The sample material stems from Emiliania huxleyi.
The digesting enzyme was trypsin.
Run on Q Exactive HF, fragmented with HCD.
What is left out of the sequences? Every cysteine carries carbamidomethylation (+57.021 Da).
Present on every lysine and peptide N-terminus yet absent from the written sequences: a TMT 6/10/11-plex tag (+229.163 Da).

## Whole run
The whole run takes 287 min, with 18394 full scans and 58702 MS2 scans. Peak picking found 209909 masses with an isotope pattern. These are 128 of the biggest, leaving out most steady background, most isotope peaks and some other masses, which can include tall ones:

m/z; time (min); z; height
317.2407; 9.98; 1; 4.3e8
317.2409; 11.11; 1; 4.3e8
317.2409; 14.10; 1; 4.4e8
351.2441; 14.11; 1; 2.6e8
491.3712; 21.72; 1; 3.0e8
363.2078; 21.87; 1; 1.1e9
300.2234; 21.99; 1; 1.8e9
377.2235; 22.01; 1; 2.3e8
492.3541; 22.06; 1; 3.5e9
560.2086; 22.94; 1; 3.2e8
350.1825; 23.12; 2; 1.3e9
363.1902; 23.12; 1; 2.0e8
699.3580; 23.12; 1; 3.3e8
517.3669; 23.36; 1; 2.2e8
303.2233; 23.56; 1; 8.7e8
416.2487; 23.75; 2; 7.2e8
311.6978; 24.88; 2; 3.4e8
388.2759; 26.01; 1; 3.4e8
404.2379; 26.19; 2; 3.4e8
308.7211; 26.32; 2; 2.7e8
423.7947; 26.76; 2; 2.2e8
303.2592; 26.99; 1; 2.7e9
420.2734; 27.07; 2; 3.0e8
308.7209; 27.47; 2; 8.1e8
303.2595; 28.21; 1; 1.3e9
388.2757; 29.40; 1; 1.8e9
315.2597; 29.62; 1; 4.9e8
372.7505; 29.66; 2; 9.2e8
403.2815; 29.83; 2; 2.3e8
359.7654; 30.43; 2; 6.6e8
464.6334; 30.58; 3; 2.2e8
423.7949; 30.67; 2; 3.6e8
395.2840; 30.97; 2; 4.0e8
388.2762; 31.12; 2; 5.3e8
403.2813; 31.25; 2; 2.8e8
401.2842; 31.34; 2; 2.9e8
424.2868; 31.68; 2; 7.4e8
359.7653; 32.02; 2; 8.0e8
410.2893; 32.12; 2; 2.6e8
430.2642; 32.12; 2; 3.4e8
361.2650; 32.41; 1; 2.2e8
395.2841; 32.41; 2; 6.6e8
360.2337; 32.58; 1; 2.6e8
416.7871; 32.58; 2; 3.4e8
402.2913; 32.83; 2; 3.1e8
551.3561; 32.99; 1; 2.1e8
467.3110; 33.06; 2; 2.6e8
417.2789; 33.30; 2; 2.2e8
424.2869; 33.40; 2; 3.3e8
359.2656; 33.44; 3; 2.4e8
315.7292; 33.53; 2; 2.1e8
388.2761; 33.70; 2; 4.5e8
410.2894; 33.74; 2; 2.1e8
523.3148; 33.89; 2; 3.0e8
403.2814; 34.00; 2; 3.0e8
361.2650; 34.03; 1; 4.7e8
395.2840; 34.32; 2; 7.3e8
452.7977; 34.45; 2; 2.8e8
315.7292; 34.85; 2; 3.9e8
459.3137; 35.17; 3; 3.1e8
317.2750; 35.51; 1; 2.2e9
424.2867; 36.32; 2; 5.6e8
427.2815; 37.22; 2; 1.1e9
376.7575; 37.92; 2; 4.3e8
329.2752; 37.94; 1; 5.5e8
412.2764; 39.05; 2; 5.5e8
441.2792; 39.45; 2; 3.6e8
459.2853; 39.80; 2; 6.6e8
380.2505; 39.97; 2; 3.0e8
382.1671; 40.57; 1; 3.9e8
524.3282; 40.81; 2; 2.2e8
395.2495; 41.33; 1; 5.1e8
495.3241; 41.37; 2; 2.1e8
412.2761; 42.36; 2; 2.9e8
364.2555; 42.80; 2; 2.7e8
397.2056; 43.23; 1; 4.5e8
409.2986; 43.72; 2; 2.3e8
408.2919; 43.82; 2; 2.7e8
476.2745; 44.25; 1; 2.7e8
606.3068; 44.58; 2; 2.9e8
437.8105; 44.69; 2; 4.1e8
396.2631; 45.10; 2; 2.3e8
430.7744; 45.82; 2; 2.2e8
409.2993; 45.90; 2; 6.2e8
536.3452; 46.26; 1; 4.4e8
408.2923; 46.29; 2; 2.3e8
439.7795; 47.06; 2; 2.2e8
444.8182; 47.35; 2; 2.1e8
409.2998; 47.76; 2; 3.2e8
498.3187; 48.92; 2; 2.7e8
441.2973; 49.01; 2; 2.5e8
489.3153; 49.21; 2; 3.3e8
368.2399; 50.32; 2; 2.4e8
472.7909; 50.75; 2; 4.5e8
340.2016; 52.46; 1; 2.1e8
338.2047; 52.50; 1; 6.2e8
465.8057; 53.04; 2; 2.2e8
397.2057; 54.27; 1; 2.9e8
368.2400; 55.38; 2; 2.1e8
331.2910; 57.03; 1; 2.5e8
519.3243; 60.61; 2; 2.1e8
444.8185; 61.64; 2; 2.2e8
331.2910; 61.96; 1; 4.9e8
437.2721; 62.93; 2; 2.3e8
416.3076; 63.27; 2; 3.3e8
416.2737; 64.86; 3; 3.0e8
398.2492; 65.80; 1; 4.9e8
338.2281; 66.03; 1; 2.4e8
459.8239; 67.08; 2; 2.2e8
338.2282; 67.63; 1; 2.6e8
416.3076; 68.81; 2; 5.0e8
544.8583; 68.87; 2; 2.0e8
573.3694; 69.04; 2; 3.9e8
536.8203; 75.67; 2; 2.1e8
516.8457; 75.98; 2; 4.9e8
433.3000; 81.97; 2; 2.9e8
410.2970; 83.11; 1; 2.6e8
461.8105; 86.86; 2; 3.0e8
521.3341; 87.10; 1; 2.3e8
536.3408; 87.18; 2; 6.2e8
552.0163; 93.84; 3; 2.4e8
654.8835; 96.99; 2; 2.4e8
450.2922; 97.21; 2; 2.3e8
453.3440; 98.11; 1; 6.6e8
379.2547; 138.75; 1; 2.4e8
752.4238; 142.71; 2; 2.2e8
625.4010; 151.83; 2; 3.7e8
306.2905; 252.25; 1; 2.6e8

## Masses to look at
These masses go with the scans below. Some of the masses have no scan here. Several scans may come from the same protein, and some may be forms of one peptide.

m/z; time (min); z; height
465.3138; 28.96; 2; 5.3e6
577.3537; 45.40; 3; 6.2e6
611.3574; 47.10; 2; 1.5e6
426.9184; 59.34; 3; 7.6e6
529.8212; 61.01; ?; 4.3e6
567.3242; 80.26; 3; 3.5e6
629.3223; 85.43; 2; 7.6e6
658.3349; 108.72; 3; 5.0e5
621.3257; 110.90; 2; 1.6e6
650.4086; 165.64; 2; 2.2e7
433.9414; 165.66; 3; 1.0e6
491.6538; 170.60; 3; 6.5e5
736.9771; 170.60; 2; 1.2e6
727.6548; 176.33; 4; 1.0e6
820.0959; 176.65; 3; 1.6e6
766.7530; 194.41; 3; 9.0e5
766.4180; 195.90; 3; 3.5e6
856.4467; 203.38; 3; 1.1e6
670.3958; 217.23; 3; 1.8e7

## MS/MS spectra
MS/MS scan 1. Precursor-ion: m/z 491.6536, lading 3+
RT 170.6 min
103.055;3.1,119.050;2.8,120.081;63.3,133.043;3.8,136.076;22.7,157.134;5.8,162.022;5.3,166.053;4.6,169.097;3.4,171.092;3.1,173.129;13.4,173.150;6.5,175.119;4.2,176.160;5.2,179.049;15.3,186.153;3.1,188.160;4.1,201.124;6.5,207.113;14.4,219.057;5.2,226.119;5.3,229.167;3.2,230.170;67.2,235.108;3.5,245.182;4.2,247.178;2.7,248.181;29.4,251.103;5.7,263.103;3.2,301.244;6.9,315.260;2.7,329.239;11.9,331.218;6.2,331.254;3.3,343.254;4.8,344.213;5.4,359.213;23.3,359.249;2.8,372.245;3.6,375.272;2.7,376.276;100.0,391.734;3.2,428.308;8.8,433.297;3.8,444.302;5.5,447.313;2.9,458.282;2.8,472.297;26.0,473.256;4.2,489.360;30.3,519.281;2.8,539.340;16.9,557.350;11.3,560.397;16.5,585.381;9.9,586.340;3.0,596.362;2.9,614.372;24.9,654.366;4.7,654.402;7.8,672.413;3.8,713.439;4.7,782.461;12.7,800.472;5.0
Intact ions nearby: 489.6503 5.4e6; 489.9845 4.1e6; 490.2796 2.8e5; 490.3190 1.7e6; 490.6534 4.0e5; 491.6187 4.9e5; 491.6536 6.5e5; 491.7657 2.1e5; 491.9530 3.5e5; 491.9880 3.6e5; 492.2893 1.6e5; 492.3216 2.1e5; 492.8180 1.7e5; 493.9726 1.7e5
Potential peptides:
#1 VVEGVSLALK | confident
Protein: tyrosine--tRNA ligase (EHUX00137_LOCUS22346, A0A7S3WGZ8)
Peaks accounted for:
230.17 intact tag
245.18 y2^2
301.24 a1
329.24 b1
359.25 y1-NH3
372.25 y5-NH3^2
376.28 y1
428.31 b2
489.36 y2
539.34 b3-H2O
557.35 b3
560.40 y3
596.36 b4-H2O
614.37 b4
713.44 b5
782.46 b6-H2O
800.47 b6

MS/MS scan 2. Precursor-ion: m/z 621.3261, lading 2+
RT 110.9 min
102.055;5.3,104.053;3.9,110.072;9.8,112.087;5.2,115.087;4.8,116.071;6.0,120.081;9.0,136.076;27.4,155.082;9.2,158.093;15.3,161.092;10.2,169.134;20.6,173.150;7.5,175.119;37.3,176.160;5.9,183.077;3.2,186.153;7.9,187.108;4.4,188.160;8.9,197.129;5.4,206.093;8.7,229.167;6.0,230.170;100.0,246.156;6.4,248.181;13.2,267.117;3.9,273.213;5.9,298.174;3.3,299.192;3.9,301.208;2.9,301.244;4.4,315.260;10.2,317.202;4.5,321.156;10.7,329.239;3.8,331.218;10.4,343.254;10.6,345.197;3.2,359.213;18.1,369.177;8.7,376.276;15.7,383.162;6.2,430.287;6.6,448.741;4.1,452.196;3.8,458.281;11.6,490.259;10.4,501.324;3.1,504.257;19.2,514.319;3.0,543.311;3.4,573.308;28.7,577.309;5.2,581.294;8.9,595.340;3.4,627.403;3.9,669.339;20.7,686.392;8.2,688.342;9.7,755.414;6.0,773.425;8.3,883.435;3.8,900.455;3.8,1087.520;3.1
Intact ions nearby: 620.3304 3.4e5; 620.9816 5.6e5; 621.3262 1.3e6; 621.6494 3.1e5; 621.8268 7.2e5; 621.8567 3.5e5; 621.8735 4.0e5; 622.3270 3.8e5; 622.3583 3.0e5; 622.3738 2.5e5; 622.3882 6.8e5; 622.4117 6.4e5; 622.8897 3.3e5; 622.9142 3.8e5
Potential peptides:
#1 EVDLSMYR | confident
Protein: Tr-type G domain-containing protein (EHUX00137_LOCUS10795, A0A7S3RYX1)
Peaks accounted for:
102.06 imm. E
104.05 imm. M
112.09 imm. R-NH3
136.08 imm. Y
158.09 y1-NH3
175.12 y1
230.17 intact tag
321.16 y2-NH3
331.22 a1
359.21 b1
430.29 a2
452.20 y3-NH3
458.28 b2
573.31 b3
669.34 y5
686.39 b4
755.41 b5-H2O
773.43 b5
883.44 y7

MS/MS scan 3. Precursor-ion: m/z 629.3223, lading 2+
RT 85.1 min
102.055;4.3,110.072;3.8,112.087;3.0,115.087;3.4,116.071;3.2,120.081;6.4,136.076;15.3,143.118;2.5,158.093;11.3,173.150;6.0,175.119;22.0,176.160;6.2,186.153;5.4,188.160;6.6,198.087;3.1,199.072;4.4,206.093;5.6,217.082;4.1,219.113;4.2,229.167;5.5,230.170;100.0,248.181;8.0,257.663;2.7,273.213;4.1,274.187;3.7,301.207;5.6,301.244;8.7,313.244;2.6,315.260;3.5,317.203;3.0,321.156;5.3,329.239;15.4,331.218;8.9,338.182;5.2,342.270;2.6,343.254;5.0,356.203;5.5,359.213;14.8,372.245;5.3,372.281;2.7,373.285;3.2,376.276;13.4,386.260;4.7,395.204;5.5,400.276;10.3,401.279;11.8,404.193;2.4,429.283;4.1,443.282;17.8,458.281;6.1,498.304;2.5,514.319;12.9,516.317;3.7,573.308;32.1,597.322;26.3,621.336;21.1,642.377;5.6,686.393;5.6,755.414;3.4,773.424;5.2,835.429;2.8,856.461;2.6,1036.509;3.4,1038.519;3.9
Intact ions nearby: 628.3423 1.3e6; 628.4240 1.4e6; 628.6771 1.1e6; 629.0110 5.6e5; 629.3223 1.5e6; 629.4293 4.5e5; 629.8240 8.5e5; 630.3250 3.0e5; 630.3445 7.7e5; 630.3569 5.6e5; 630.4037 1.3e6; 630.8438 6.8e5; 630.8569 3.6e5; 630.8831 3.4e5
Relative to scan 2, the neutral mass is about 15.99 Da heavier. The peaks in common include that scan's b1, b2, b3, b4, b5 and y1.
Potential peptides:
#1 EVDLSM(ox)YR | confident
Protein: Tr-type G domain-containing protein (EHUX00137_LOCUS10795, A0A7S3RYX1)
Peaks accounted for:
102.06 imm. E
112.09 imm. R-NH3
136.08 imm. Y
158.09 y1-NH3
175.12 y1
230.17 intact tag
321.16 y2-NH3
331.22 a1
338.18 y2
359.21 b1
458.28 b2
573.31 b3
597.32 precursor-CH4SO^2
621.34 y5-CH4SO
686.39 b4
755.41 b5-H2O
773.42 b5
835.43 y7-CH4SO
856.46 b6-CH4SO

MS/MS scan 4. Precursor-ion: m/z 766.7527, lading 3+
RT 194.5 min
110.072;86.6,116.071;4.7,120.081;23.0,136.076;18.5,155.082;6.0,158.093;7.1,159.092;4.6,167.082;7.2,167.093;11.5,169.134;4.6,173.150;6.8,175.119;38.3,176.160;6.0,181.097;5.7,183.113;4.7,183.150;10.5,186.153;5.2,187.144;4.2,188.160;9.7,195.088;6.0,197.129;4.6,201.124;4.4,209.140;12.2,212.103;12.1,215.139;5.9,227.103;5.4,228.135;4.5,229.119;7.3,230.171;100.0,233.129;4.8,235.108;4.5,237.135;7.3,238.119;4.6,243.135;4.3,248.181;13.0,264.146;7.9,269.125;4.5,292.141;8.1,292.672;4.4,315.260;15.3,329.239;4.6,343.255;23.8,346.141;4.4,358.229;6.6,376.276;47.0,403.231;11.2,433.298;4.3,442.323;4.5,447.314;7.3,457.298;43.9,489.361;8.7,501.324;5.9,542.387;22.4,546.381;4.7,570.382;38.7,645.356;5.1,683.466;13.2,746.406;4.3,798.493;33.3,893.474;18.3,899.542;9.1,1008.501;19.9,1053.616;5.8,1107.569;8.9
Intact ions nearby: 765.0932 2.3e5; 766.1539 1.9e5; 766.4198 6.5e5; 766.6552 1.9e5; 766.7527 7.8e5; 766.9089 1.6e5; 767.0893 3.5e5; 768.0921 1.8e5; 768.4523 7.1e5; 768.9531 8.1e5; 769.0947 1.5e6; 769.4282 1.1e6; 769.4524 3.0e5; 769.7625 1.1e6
Potential peptides:
#1 INIIDTPGHVDFTLEVER with an M+1 precursor | leaning
#2 INIIDTPGHVDFTIEVER with an M+1 precursor | doubtful
Protein: Tr-type G domain-containing protein (EHUX00137_LOCUS10795, A0A7S3RYX1)
Peaks accounted for, assuming the first:
110.07 imm. H
120.08 imm. F
155.08 int. PG
158.09 y1-NH3
167.09 int. GH-CO
175.12 y1
187.14 int. TL-CO
195.09 int. GH
197.13 int. TL-H2O
201.12 int. ID-CO
209.14 int. HV-CO
215.14 int. TL
228.14 int. NI
229.12 int. ID
230.17 intact tag
237.14 int. HV
243.14 int. LE
292.14 int. PGH
315.26 a1
343.26 b1
403.23 y3
457.30 b2
542.39 a3
570.38 b3
645.36 y5
683.47 b4
746.41 y6
798.49 b5
893.47 y7
899.54 b6
1008.50 y8
1053.62 b8
1107.57 y9

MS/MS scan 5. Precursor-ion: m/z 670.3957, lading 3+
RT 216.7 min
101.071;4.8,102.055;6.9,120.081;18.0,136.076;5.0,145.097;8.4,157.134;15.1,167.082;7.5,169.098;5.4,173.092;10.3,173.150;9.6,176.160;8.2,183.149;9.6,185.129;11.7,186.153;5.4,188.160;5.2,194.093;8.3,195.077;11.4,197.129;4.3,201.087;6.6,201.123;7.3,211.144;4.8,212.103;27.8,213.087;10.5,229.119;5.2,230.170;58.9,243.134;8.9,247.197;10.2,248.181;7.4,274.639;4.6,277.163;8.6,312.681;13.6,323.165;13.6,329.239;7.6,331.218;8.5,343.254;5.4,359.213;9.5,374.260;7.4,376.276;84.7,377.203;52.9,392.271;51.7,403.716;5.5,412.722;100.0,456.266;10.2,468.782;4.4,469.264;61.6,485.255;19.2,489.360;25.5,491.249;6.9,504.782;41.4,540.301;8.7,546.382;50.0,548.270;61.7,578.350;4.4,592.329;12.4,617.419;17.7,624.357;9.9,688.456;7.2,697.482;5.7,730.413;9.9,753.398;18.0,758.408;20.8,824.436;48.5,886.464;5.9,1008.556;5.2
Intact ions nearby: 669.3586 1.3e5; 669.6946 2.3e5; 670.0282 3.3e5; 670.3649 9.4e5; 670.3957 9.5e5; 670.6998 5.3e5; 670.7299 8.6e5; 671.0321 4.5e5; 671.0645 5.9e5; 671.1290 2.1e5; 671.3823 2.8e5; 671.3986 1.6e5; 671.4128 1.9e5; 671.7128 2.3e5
Potential peptides: unassigned

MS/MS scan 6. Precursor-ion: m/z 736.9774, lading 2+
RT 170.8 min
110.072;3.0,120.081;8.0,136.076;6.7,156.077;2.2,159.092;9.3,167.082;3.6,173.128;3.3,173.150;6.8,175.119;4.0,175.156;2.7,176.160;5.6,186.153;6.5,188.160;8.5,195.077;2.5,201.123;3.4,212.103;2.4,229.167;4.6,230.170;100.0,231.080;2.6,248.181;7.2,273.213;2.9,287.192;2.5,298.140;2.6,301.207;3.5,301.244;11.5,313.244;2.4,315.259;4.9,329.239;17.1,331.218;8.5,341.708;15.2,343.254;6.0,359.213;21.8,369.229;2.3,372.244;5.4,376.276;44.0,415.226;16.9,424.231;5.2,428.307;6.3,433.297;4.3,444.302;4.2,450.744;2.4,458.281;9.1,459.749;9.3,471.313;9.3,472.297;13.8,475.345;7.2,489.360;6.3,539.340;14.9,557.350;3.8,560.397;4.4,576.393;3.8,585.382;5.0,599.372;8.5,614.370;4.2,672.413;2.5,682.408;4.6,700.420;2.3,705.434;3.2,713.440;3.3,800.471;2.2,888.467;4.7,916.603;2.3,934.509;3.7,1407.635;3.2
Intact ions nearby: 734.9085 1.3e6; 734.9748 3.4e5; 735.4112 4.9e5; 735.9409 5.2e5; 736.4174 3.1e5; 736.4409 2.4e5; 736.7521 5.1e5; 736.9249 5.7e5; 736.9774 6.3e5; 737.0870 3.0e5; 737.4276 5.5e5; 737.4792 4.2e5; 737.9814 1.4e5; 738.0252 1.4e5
The same neutral mass as scan 1, at another charge and at about the same time. Recurring here: scan 1's b2, b3, b4, b5, b6, y1, y2 and y3.
Potential peptides:
#1 VVEGVSLALK | confident
Protein: tyrosine--tRNA ligase (EHUX00137_LOCUS22346, A0A7S3WGZ8)
Peaks accounted for:
230.17 intact tag
301.24 a1
329.24 b1
372.24 y5-NH3^2
376.28 y1
428.31 b2
489.36 y2
539.34 b3-H2O
557.35 b3
560.40 y3
614.37 b4
713.44 b5
800.47 b6
916.60 y7

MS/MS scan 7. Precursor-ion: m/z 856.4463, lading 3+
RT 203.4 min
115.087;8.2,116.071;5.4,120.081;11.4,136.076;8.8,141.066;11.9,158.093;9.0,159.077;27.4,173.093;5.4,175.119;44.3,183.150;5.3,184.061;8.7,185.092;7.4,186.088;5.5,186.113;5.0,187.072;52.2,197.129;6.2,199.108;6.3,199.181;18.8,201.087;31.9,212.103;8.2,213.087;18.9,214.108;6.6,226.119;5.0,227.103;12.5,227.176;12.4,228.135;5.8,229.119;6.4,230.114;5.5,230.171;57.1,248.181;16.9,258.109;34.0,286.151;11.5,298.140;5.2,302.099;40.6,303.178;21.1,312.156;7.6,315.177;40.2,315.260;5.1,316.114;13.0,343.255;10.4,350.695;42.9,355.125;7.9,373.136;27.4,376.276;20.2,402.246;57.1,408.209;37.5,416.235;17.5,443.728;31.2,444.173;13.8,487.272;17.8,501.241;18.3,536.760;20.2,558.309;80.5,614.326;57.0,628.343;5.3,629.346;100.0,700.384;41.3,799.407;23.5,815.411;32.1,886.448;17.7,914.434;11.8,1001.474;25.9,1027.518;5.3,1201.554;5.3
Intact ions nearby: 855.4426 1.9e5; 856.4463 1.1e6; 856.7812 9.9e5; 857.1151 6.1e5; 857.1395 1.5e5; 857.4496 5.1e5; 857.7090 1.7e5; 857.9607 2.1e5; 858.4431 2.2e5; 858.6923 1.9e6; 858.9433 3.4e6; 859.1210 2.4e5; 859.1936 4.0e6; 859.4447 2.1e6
Potential peptides:
#1 ADAAAADADAELLLLDGQPDVQR | confident
Protein: tyrosine--tRNA ligase (EHUX00137_LOCUS22346, A0A7S3WGZ8)
Peaks accounted for:
158.09 y1-NH3
159.08 int. DA-CO
173.09 int. AE-CO
175.12 y1
185.09 int. PD-CO
186.09 int. GQ
187.07 int. DA
199.18 int. LL-CO
201.09 int. AE
213.09 int. PD
226.12 int. QP
227.18 int. LL
228.14 int. VQ
229.12 int. LD
230.17 intact tag
258.11 int. DAA
286.15 y2-NH3
302.10 int. DAD
303.18 y2
312.16 int. PDV
316.11 int. DAE
373.14 int. ADAD
402.25 y3
416.24 b2
487.27 b3
558.31 b4
614.33 y5
629.35 b5
700.38 b6
799.41 y7
815.41 b7
886.45 b8
914.43 y8
1001.47 b9
1027.52 y9
1201.55 b11

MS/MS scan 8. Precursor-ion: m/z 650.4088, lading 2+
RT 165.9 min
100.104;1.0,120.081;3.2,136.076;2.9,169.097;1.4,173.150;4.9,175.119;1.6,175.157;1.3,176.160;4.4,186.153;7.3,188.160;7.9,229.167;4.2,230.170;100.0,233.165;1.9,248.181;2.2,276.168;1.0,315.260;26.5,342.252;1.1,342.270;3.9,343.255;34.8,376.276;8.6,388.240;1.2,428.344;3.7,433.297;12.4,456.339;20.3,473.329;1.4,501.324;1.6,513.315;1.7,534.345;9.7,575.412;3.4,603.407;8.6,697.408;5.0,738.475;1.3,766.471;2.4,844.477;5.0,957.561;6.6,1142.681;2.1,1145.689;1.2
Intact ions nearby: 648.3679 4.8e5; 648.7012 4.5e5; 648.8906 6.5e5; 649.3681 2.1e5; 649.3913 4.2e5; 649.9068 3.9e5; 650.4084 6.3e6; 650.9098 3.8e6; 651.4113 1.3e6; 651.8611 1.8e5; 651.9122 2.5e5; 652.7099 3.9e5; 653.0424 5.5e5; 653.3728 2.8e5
Potential peptides:
#1 ILFYTGK | fairly confident
#2 LIFYTGK | doubtful
Protein: Tr-type G domain-containing protein (EHUX00137_LOCUS10795, A0A7S3RYX1)
Peaks accounted for, assuming the first:
120.08 imm. F
136.08 imm. Y
230.17 intact tag
315.26 a1
343.26 b1
376.28 y1
428.34 a2
433.30 y2
456.34 b2
534.35 y3
575.41 a3
603.41 b3
697.41 y4
738.48 a4
766.47 b4
844.48 y5
957.56 y6

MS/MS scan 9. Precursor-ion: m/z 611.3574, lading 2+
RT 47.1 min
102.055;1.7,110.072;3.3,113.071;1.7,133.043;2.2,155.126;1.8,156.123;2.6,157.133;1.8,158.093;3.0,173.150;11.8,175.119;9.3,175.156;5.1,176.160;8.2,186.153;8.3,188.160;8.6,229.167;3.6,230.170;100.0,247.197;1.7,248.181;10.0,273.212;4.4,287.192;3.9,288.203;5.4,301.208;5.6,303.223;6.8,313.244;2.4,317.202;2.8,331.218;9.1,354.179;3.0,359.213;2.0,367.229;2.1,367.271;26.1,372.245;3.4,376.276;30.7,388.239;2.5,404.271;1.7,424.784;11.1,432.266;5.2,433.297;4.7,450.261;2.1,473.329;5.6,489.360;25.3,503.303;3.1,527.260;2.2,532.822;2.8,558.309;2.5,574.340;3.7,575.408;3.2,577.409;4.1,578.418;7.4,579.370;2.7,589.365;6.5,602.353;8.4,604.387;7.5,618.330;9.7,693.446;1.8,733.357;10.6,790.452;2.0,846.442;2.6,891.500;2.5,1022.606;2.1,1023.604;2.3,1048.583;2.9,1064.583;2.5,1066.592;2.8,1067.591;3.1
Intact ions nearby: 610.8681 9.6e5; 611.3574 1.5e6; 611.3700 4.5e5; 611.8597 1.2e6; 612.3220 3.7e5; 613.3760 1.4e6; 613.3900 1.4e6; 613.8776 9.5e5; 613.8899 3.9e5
Potential peptides:
#1 TTADDLK | fairly confident
Protein: tyrosine--tRNA ligase (EHUX00137_LOCUS22346, A0A7S3WGZ8)
Peaks accounted for:
230.17 intact tag
303.22 a1
331.22 b1
376.28 y1
404.27 a2
432.27 b2
489.36 y2
503.30 b3
602.35 precursor-H2O^2
604.39 y3
618.33 b4
733.36 b5
790.45 y5
846.44 b6
891.50 y6

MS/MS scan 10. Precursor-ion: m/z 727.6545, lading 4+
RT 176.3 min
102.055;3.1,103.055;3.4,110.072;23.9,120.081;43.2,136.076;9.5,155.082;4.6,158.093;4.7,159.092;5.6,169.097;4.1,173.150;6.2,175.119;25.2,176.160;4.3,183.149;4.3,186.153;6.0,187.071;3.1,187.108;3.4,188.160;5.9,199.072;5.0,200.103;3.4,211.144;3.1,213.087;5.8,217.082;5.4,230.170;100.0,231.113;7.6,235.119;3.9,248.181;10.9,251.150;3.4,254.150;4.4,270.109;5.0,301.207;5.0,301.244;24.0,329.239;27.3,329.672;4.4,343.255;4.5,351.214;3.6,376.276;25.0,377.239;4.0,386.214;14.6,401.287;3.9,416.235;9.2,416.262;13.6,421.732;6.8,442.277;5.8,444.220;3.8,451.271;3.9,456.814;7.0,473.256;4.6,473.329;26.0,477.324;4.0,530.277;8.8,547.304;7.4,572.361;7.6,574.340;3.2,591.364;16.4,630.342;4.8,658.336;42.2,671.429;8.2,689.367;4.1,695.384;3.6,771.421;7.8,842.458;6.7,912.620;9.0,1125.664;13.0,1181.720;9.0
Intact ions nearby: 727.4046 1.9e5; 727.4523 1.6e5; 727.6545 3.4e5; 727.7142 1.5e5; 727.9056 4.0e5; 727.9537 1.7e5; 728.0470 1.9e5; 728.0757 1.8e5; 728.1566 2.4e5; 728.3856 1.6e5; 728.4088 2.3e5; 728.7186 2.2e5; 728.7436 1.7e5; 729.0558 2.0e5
Potential peptides:
#1 ADGGQLASEFAAGALHPGDLKPAVR with an M+1 precursor | fairly confident
Protein: tyrosine--tRNA ligase (EHUX00137_LOCUS22346, A0A7S3WGZ8)
Peaks accounted for:
102.06 imm. E
110.07 imm. H
120.08 imm. F
158.09 y1-NH3
175.12 y1
200.10 int. AAG
230.17 intact tag
270.11 int. PGD
301.21 b1
416.24 b2
442.28 y4
456.81 y6^2
473.26 b3
530.28 b4
591.36 y9^2
630.34 a5
658.34 b5
771.42 b6
842.46 b7
912.62 y6
1181.72 y9

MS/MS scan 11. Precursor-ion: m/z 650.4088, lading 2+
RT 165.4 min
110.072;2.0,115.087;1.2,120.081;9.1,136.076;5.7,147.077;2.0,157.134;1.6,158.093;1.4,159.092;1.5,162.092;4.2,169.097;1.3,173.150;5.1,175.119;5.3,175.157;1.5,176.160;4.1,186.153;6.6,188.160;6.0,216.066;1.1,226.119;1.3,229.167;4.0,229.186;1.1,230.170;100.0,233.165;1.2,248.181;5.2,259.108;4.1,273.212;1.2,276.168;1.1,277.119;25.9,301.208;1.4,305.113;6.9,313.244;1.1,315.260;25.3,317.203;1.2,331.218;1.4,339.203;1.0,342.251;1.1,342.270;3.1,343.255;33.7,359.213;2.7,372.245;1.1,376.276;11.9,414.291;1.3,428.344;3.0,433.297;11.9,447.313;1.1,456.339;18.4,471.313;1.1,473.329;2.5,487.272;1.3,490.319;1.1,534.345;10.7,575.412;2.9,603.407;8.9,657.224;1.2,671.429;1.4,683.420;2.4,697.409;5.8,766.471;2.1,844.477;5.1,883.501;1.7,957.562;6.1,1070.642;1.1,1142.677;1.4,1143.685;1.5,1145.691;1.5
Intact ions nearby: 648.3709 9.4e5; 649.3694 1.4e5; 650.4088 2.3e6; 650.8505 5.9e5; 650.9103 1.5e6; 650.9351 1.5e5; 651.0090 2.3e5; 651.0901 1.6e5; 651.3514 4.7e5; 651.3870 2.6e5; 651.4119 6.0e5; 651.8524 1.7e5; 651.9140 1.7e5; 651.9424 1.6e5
Same precursor as scan 8. Shared peaks include that scan's b3, b4, y1, y2, y3, y4, y5 and y6.
Potential peptides:
#1 ILFYTGK | fairly confident
#2 LIFYTGK | doubtful
Protein: Tr-type G domain-containing protein (EHUX00137_LOCUS10795, A0A7S3RYX1)
Peaks accounted for, assuming the first:
120.08 imm. F
136.08 imm. Y
230.17 intact tag
315.26 a1
343.26 b1
376.28 y1
428.34 a2
433.30 y2
456.34 b2
534.35 y3
575.41 a3
603.41 b3
697.41 y4
766.47 b4
844.48 y5
957.56 y6

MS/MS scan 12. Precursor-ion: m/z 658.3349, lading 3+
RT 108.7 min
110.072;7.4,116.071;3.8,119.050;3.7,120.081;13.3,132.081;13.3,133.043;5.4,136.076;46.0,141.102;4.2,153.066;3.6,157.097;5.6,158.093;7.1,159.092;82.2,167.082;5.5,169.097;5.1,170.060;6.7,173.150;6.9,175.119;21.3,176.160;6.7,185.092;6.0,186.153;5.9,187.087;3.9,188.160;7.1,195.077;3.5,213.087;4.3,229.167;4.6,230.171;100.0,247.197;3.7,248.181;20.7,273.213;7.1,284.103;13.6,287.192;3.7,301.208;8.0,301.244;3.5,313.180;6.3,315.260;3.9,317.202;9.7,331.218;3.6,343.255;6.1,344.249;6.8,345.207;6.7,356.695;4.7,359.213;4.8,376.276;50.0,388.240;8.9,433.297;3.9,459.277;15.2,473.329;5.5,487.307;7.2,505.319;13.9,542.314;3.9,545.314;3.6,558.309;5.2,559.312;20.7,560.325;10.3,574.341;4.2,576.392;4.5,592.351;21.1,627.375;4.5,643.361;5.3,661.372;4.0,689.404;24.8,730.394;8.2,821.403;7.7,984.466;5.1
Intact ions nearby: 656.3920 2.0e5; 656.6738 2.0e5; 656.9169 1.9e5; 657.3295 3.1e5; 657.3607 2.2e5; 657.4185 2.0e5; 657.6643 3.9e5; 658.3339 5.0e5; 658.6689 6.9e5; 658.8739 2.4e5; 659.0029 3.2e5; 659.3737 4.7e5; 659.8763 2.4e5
Potential peptides:
#1 SAATTCYWNPSEK | confident
Protein: Tr-type G domain-containing protein (EHUX00137_LOCUS10795, A0A7S3RYX1)
Peaks accounted for:
133.04 imm. C(cam)
136.08 imm. Y
157.10 int. PS-CO
159.09 imm. W
167.08 int. PS-H2O
185.09 int. PS
230.17 intact tag
317.20 b1
345.21 y4^2
376.28 y1
388.24 b2
459.28 b3
487.31 y2-H2O
505.32 y2
542.31 b4-H2O
560.33 b4
574.34 y3-H2O
592.35 y3
643.36 b5-H2O
661.37 b5
689.40 y4
821.40 b6
984.47 b7

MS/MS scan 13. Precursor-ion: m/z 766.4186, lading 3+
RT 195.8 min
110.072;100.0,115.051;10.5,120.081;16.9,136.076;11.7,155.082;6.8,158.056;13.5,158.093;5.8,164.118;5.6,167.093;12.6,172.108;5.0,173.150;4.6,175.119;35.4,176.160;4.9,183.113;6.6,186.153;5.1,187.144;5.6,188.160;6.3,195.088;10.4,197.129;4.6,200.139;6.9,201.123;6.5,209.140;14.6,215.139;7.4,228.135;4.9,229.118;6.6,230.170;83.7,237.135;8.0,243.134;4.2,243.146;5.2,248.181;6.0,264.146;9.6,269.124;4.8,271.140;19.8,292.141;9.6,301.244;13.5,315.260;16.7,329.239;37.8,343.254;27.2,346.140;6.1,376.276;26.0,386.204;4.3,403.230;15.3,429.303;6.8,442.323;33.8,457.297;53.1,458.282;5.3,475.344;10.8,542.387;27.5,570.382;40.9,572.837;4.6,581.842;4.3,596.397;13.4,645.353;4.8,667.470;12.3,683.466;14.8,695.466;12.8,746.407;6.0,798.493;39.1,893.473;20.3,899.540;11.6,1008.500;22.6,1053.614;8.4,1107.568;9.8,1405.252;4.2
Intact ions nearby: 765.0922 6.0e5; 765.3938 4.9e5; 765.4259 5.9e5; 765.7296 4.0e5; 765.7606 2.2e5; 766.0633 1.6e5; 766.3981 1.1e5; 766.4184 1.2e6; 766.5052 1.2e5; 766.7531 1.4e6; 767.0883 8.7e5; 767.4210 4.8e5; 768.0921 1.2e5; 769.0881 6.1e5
Potential peptides:
#1 INIIDTPGHVDFTLEVER | leaning
#2 INIIDTPGHVDFTIEVER | doubtful
Protein: Tr-type G domain-containing protein (EHUX00137_LOCUS10795, A0A7S3RYX1)
Peaks accounted for, assuming the first:
110.07 imm. H
120.08 imm. F
155.08 int. PG
158.09 y1-NH3
167.09 int. GH-CO
175.12 y1
187.14 int. TL-CO
195.09 int. GH
197.13 int. TL-H2O
200.14 int. NI-CO
201.12 int. ID-CO
209.14 int. HV-CO
215.14 int. TL
228.14 int. NI
229.12 int. ID
230.17 intact tag
237.14 int. HV
243.13 int. LE
292.14 int. PGH
315.26 a1
343.25 b1
386.20 y3-NH3
403.23 y3
429.30 a2
457.30 b2
542.39 a3
570.38 b3
645.35 y5
683.47 b4
746.41 y6
798.49 b5
893.47 y7
899.54 b6
1008.50 y8
1053.61 b8
1107.57 y9

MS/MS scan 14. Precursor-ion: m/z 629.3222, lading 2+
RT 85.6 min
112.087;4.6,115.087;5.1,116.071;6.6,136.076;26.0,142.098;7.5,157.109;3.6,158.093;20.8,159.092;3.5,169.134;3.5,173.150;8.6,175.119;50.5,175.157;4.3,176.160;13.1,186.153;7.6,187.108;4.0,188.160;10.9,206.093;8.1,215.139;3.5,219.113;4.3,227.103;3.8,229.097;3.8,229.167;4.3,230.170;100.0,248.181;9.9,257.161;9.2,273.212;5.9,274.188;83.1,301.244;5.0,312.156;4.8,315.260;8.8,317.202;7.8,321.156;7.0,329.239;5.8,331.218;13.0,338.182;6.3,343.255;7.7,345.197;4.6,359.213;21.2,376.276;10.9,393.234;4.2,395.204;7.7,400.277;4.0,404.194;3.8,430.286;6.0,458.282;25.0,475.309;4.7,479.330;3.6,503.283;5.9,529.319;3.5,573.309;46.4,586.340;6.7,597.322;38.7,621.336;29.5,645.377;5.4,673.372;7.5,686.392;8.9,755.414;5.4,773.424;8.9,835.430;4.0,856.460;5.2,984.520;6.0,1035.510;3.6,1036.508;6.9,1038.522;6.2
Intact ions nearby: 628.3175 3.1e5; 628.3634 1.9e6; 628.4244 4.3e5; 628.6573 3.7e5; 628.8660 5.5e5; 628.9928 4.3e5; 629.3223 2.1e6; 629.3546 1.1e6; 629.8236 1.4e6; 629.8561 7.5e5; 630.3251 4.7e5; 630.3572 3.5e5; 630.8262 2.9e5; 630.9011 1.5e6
Same precursor as scan 3. Recurring here: scan 3's b1, b2, b3, b4, b5, y1 and y2.
Potential peptides:
#1 EVDLSM(ox)YR | confident
Protein: Tr-type G domain-containing protein (EHUX00137_LOCUS10795, A0A7S3RYX1)
Peaks accounted for:
112.09 imm. R-NH3
136.08 imm. Y
157.11 y1-H2O
158.09 y1-NH3
175.12 y1
230.17 intact tag
321.16 y2-NH3
331.22 a1
338.18 y2
359.21 b1
430.29 a2
458.28 b2
573.31 b3
597.32 precursor-CH4SO^2
621.34 y5-CH4SO
686.39 b4
755.41 b5-H2O
773.42 b5
835.43 y7-CH4SO
856.46 b6-CH4SO

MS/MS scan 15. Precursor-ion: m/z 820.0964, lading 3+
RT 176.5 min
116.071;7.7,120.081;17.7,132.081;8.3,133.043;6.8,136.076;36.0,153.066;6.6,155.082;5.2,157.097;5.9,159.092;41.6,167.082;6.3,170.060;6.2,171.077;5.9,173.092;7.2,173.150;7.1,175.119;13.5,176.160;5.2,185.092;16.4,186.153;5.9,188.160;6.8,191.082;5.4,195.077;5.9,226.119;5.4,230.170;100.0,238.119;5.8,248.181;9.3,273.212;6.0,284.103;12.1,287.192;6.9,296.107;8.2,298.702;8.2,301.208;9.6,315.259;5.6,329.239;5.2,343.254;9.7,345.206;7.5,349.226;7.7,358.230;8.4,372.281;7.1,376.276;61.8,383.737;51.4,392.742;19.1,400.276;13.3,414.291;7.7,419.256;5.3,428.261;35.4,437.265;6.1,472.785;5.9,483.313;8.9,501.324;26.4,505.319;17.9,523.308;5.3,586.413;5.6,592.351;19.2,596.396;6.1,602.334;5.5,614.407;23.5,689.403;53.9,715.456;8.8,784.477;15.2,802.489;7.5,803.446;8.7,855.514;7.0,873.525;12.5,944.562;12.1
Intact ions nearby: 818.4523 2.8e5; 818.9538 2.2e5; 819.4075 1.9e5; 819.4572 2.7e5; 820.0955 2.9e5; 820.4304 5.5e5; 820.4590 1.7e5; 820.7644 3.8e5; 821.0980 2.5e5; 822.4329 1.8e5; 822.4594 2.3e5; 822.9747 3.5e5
Relative to scan 12, the neutral mass is about 485.28 Da heavier. Recurring here: scan 12's y1, y2, y3, y4 and y4^2. Shifted by that mass: that scan's b1 to 802.49 (b6 here), b2 to 873.53 (b7 here), b3 to 944.56 (b8 here).
Potential peptides:
#1 GITITSAATTCYWNPSEK | confident
Protein: Tr-type G domain-containing protein (EHUX00137_LOCUS10795, A0A7S3RYX1)
Peaks accounted for:
133.04 imm. C(cam)
136.08 imm. Y
155.08 int. AT-H2O
157.10 int. PS-CO
159.09 imm. W
167.08 int. PS-H2O
173.09 int. AT
185.09 int. PS
230.17 intact tag
287.19 b1
345.21 y4^2
372.28 a2
376.28 y1
400.28 b2
483.31 b3-H2O
501.32 b3
505.32 y2
586.41 a4
592.35 y3
596.40 b4-H2O
614.41 b4
689.40 y4
715.46 b5
784.48 b6-H2O
802.49 b6
803.45 y5
855.51 b7-H2O
873.53 b7
944.56 b8

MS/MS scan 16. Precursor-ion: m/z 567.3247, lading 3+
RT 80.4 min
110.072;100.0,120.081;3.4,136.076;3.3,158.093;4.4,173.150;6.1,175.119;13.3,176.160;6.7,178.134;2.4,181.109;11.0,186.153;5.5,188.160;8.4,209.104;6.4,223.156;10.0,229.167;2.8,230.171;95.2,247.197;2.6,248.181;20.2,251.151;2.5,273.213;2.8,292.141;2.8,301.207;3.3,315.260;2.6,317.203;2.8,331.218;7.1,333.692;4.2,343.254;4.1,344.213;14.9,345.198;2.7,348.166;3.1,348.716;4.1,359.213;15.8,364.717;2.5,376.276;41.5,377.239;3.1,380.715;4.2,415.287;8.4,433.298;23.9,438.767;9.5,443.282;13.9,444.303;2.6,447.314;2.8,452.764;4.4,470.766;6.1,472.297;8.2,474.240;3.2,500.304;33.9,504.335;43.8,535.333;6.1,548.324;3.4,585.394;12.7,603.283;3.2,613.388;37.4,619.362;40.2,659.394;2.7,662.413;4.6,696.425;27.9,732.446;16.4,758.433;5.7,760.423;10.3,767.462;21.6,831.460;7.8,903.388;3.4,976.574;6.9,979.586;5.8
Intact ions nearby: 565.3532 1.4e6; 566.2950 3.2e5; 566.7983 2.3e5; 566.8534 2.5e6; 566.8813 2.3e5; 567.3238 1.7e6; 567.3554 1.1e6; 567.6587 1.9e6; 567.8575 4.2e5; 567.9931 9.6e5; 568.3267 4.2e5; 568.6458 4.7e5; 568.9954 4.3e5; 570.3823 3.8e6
Potential peptides:
#1 NVGIM(ox)AHIDAGK | confident
Protein: Tr-type G domain-containing protein (EHUX00137_LOCUS10795, A0A7S3RYX1)
Peaks accounted for:
110.07 imm. H
181.11 int. AH-CO
209.10 int. AH
223.16 int. HI-CO
230.17 intact tag
251.15 int. HI
344.21 b1
376.28 y1
415.29 a2
433.30 y2
443.28 b2
500.30 b3
504.34 y3
585.39 a4
613.39 b4
619.36 y4
696.43 b5-CH4SO
732.45 y5
760.42 b5
767.46 b6-CH4SO
831.46 b6

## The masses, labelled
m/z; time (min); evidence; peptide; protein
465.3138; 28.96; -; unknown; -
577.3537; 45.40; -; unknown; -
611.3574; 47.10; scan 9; TTADDLK; tyrosine--tRNA ligase (A0A7S3WGZ8)
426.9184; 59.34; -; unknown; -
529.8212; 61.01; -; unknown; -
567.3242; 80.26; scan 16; NVGIM(ox)AHIDAGK; Tr-type G domain-containing protein (A0A7S3RYX1)
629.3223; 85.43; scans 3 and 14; EVDLSM(ox)YR; Tr-type G domain-containing protein (A0A7S3RYX1)
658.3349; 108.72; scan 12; SAATTCYWNPSEK; Tr-type G domain-containing protein (A0A7S3RYX1)
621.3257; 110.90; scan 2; EVDLSMYR; Tr-type G domain-containing protein (A0A7S3RYX1)
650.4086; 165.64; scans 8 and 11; ILFYTGK; Tr-type G domain-containing protein (A0A7S3RYX1)
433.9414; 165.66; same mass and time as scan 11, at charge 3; ILFYTGK; Tr-type G domain-containing protein (A0A7S3RYX1)
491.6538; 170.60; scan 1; VVEGVSLALK; tyrosine--tRNA ligase (A0A7S3WGZ8)
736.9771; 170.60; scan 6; VVEGVSLALK; tyrosine--tRNA ligase (A0A7S3WGZ8)
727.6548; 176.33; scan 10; ADGGQLASEFAAGALHPGDLKPAVR with an M+1 precursor; tyrosine--tRNA ligase (A0A7S3WGZ8)
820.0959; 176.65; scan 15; GITITSAATTCYWNPSEK; Tr-type G domain-containing protein (A0A7S3RYX1)
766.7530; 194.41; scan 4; INIIDTPGHVDFTLEVER with an M+1 precursor (I or L uncertain); Tr-type G domain-containing protein (A0A7S3RYX1)
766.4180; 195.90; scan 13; INIIDTPGHVDFTLEVER (I or L uncertain); Tr-type G domain-containing protein (A0A7S3RYX1)
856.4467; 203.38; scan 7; ADAAAADADAELLLLDGQPDVQR; tyrosine--tRNA ligase (A0A7S3WGZ8)
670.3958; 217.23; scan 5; unknown; -

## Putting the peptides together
- Scans 1, 6, 7, 9 and 10: 4 peptides of tyrosine--tRNA ligase (EHUX00137_LOCUS22346, A0A7S3WGZ8). These scans cover residues 78-84, 212-244 and 293-317 of its 354 residues.
- Scans 2, 3, 4, 8, 11, 12, 13, 14, 15 and 16: 6 peptides of Tr-type G domain-containing protein (EHUX00137_LOCUS10795, A0A7S3RYX1). These scans cover residues 68-87, 94-100, 124-141 and 154-171 of its 780 residues.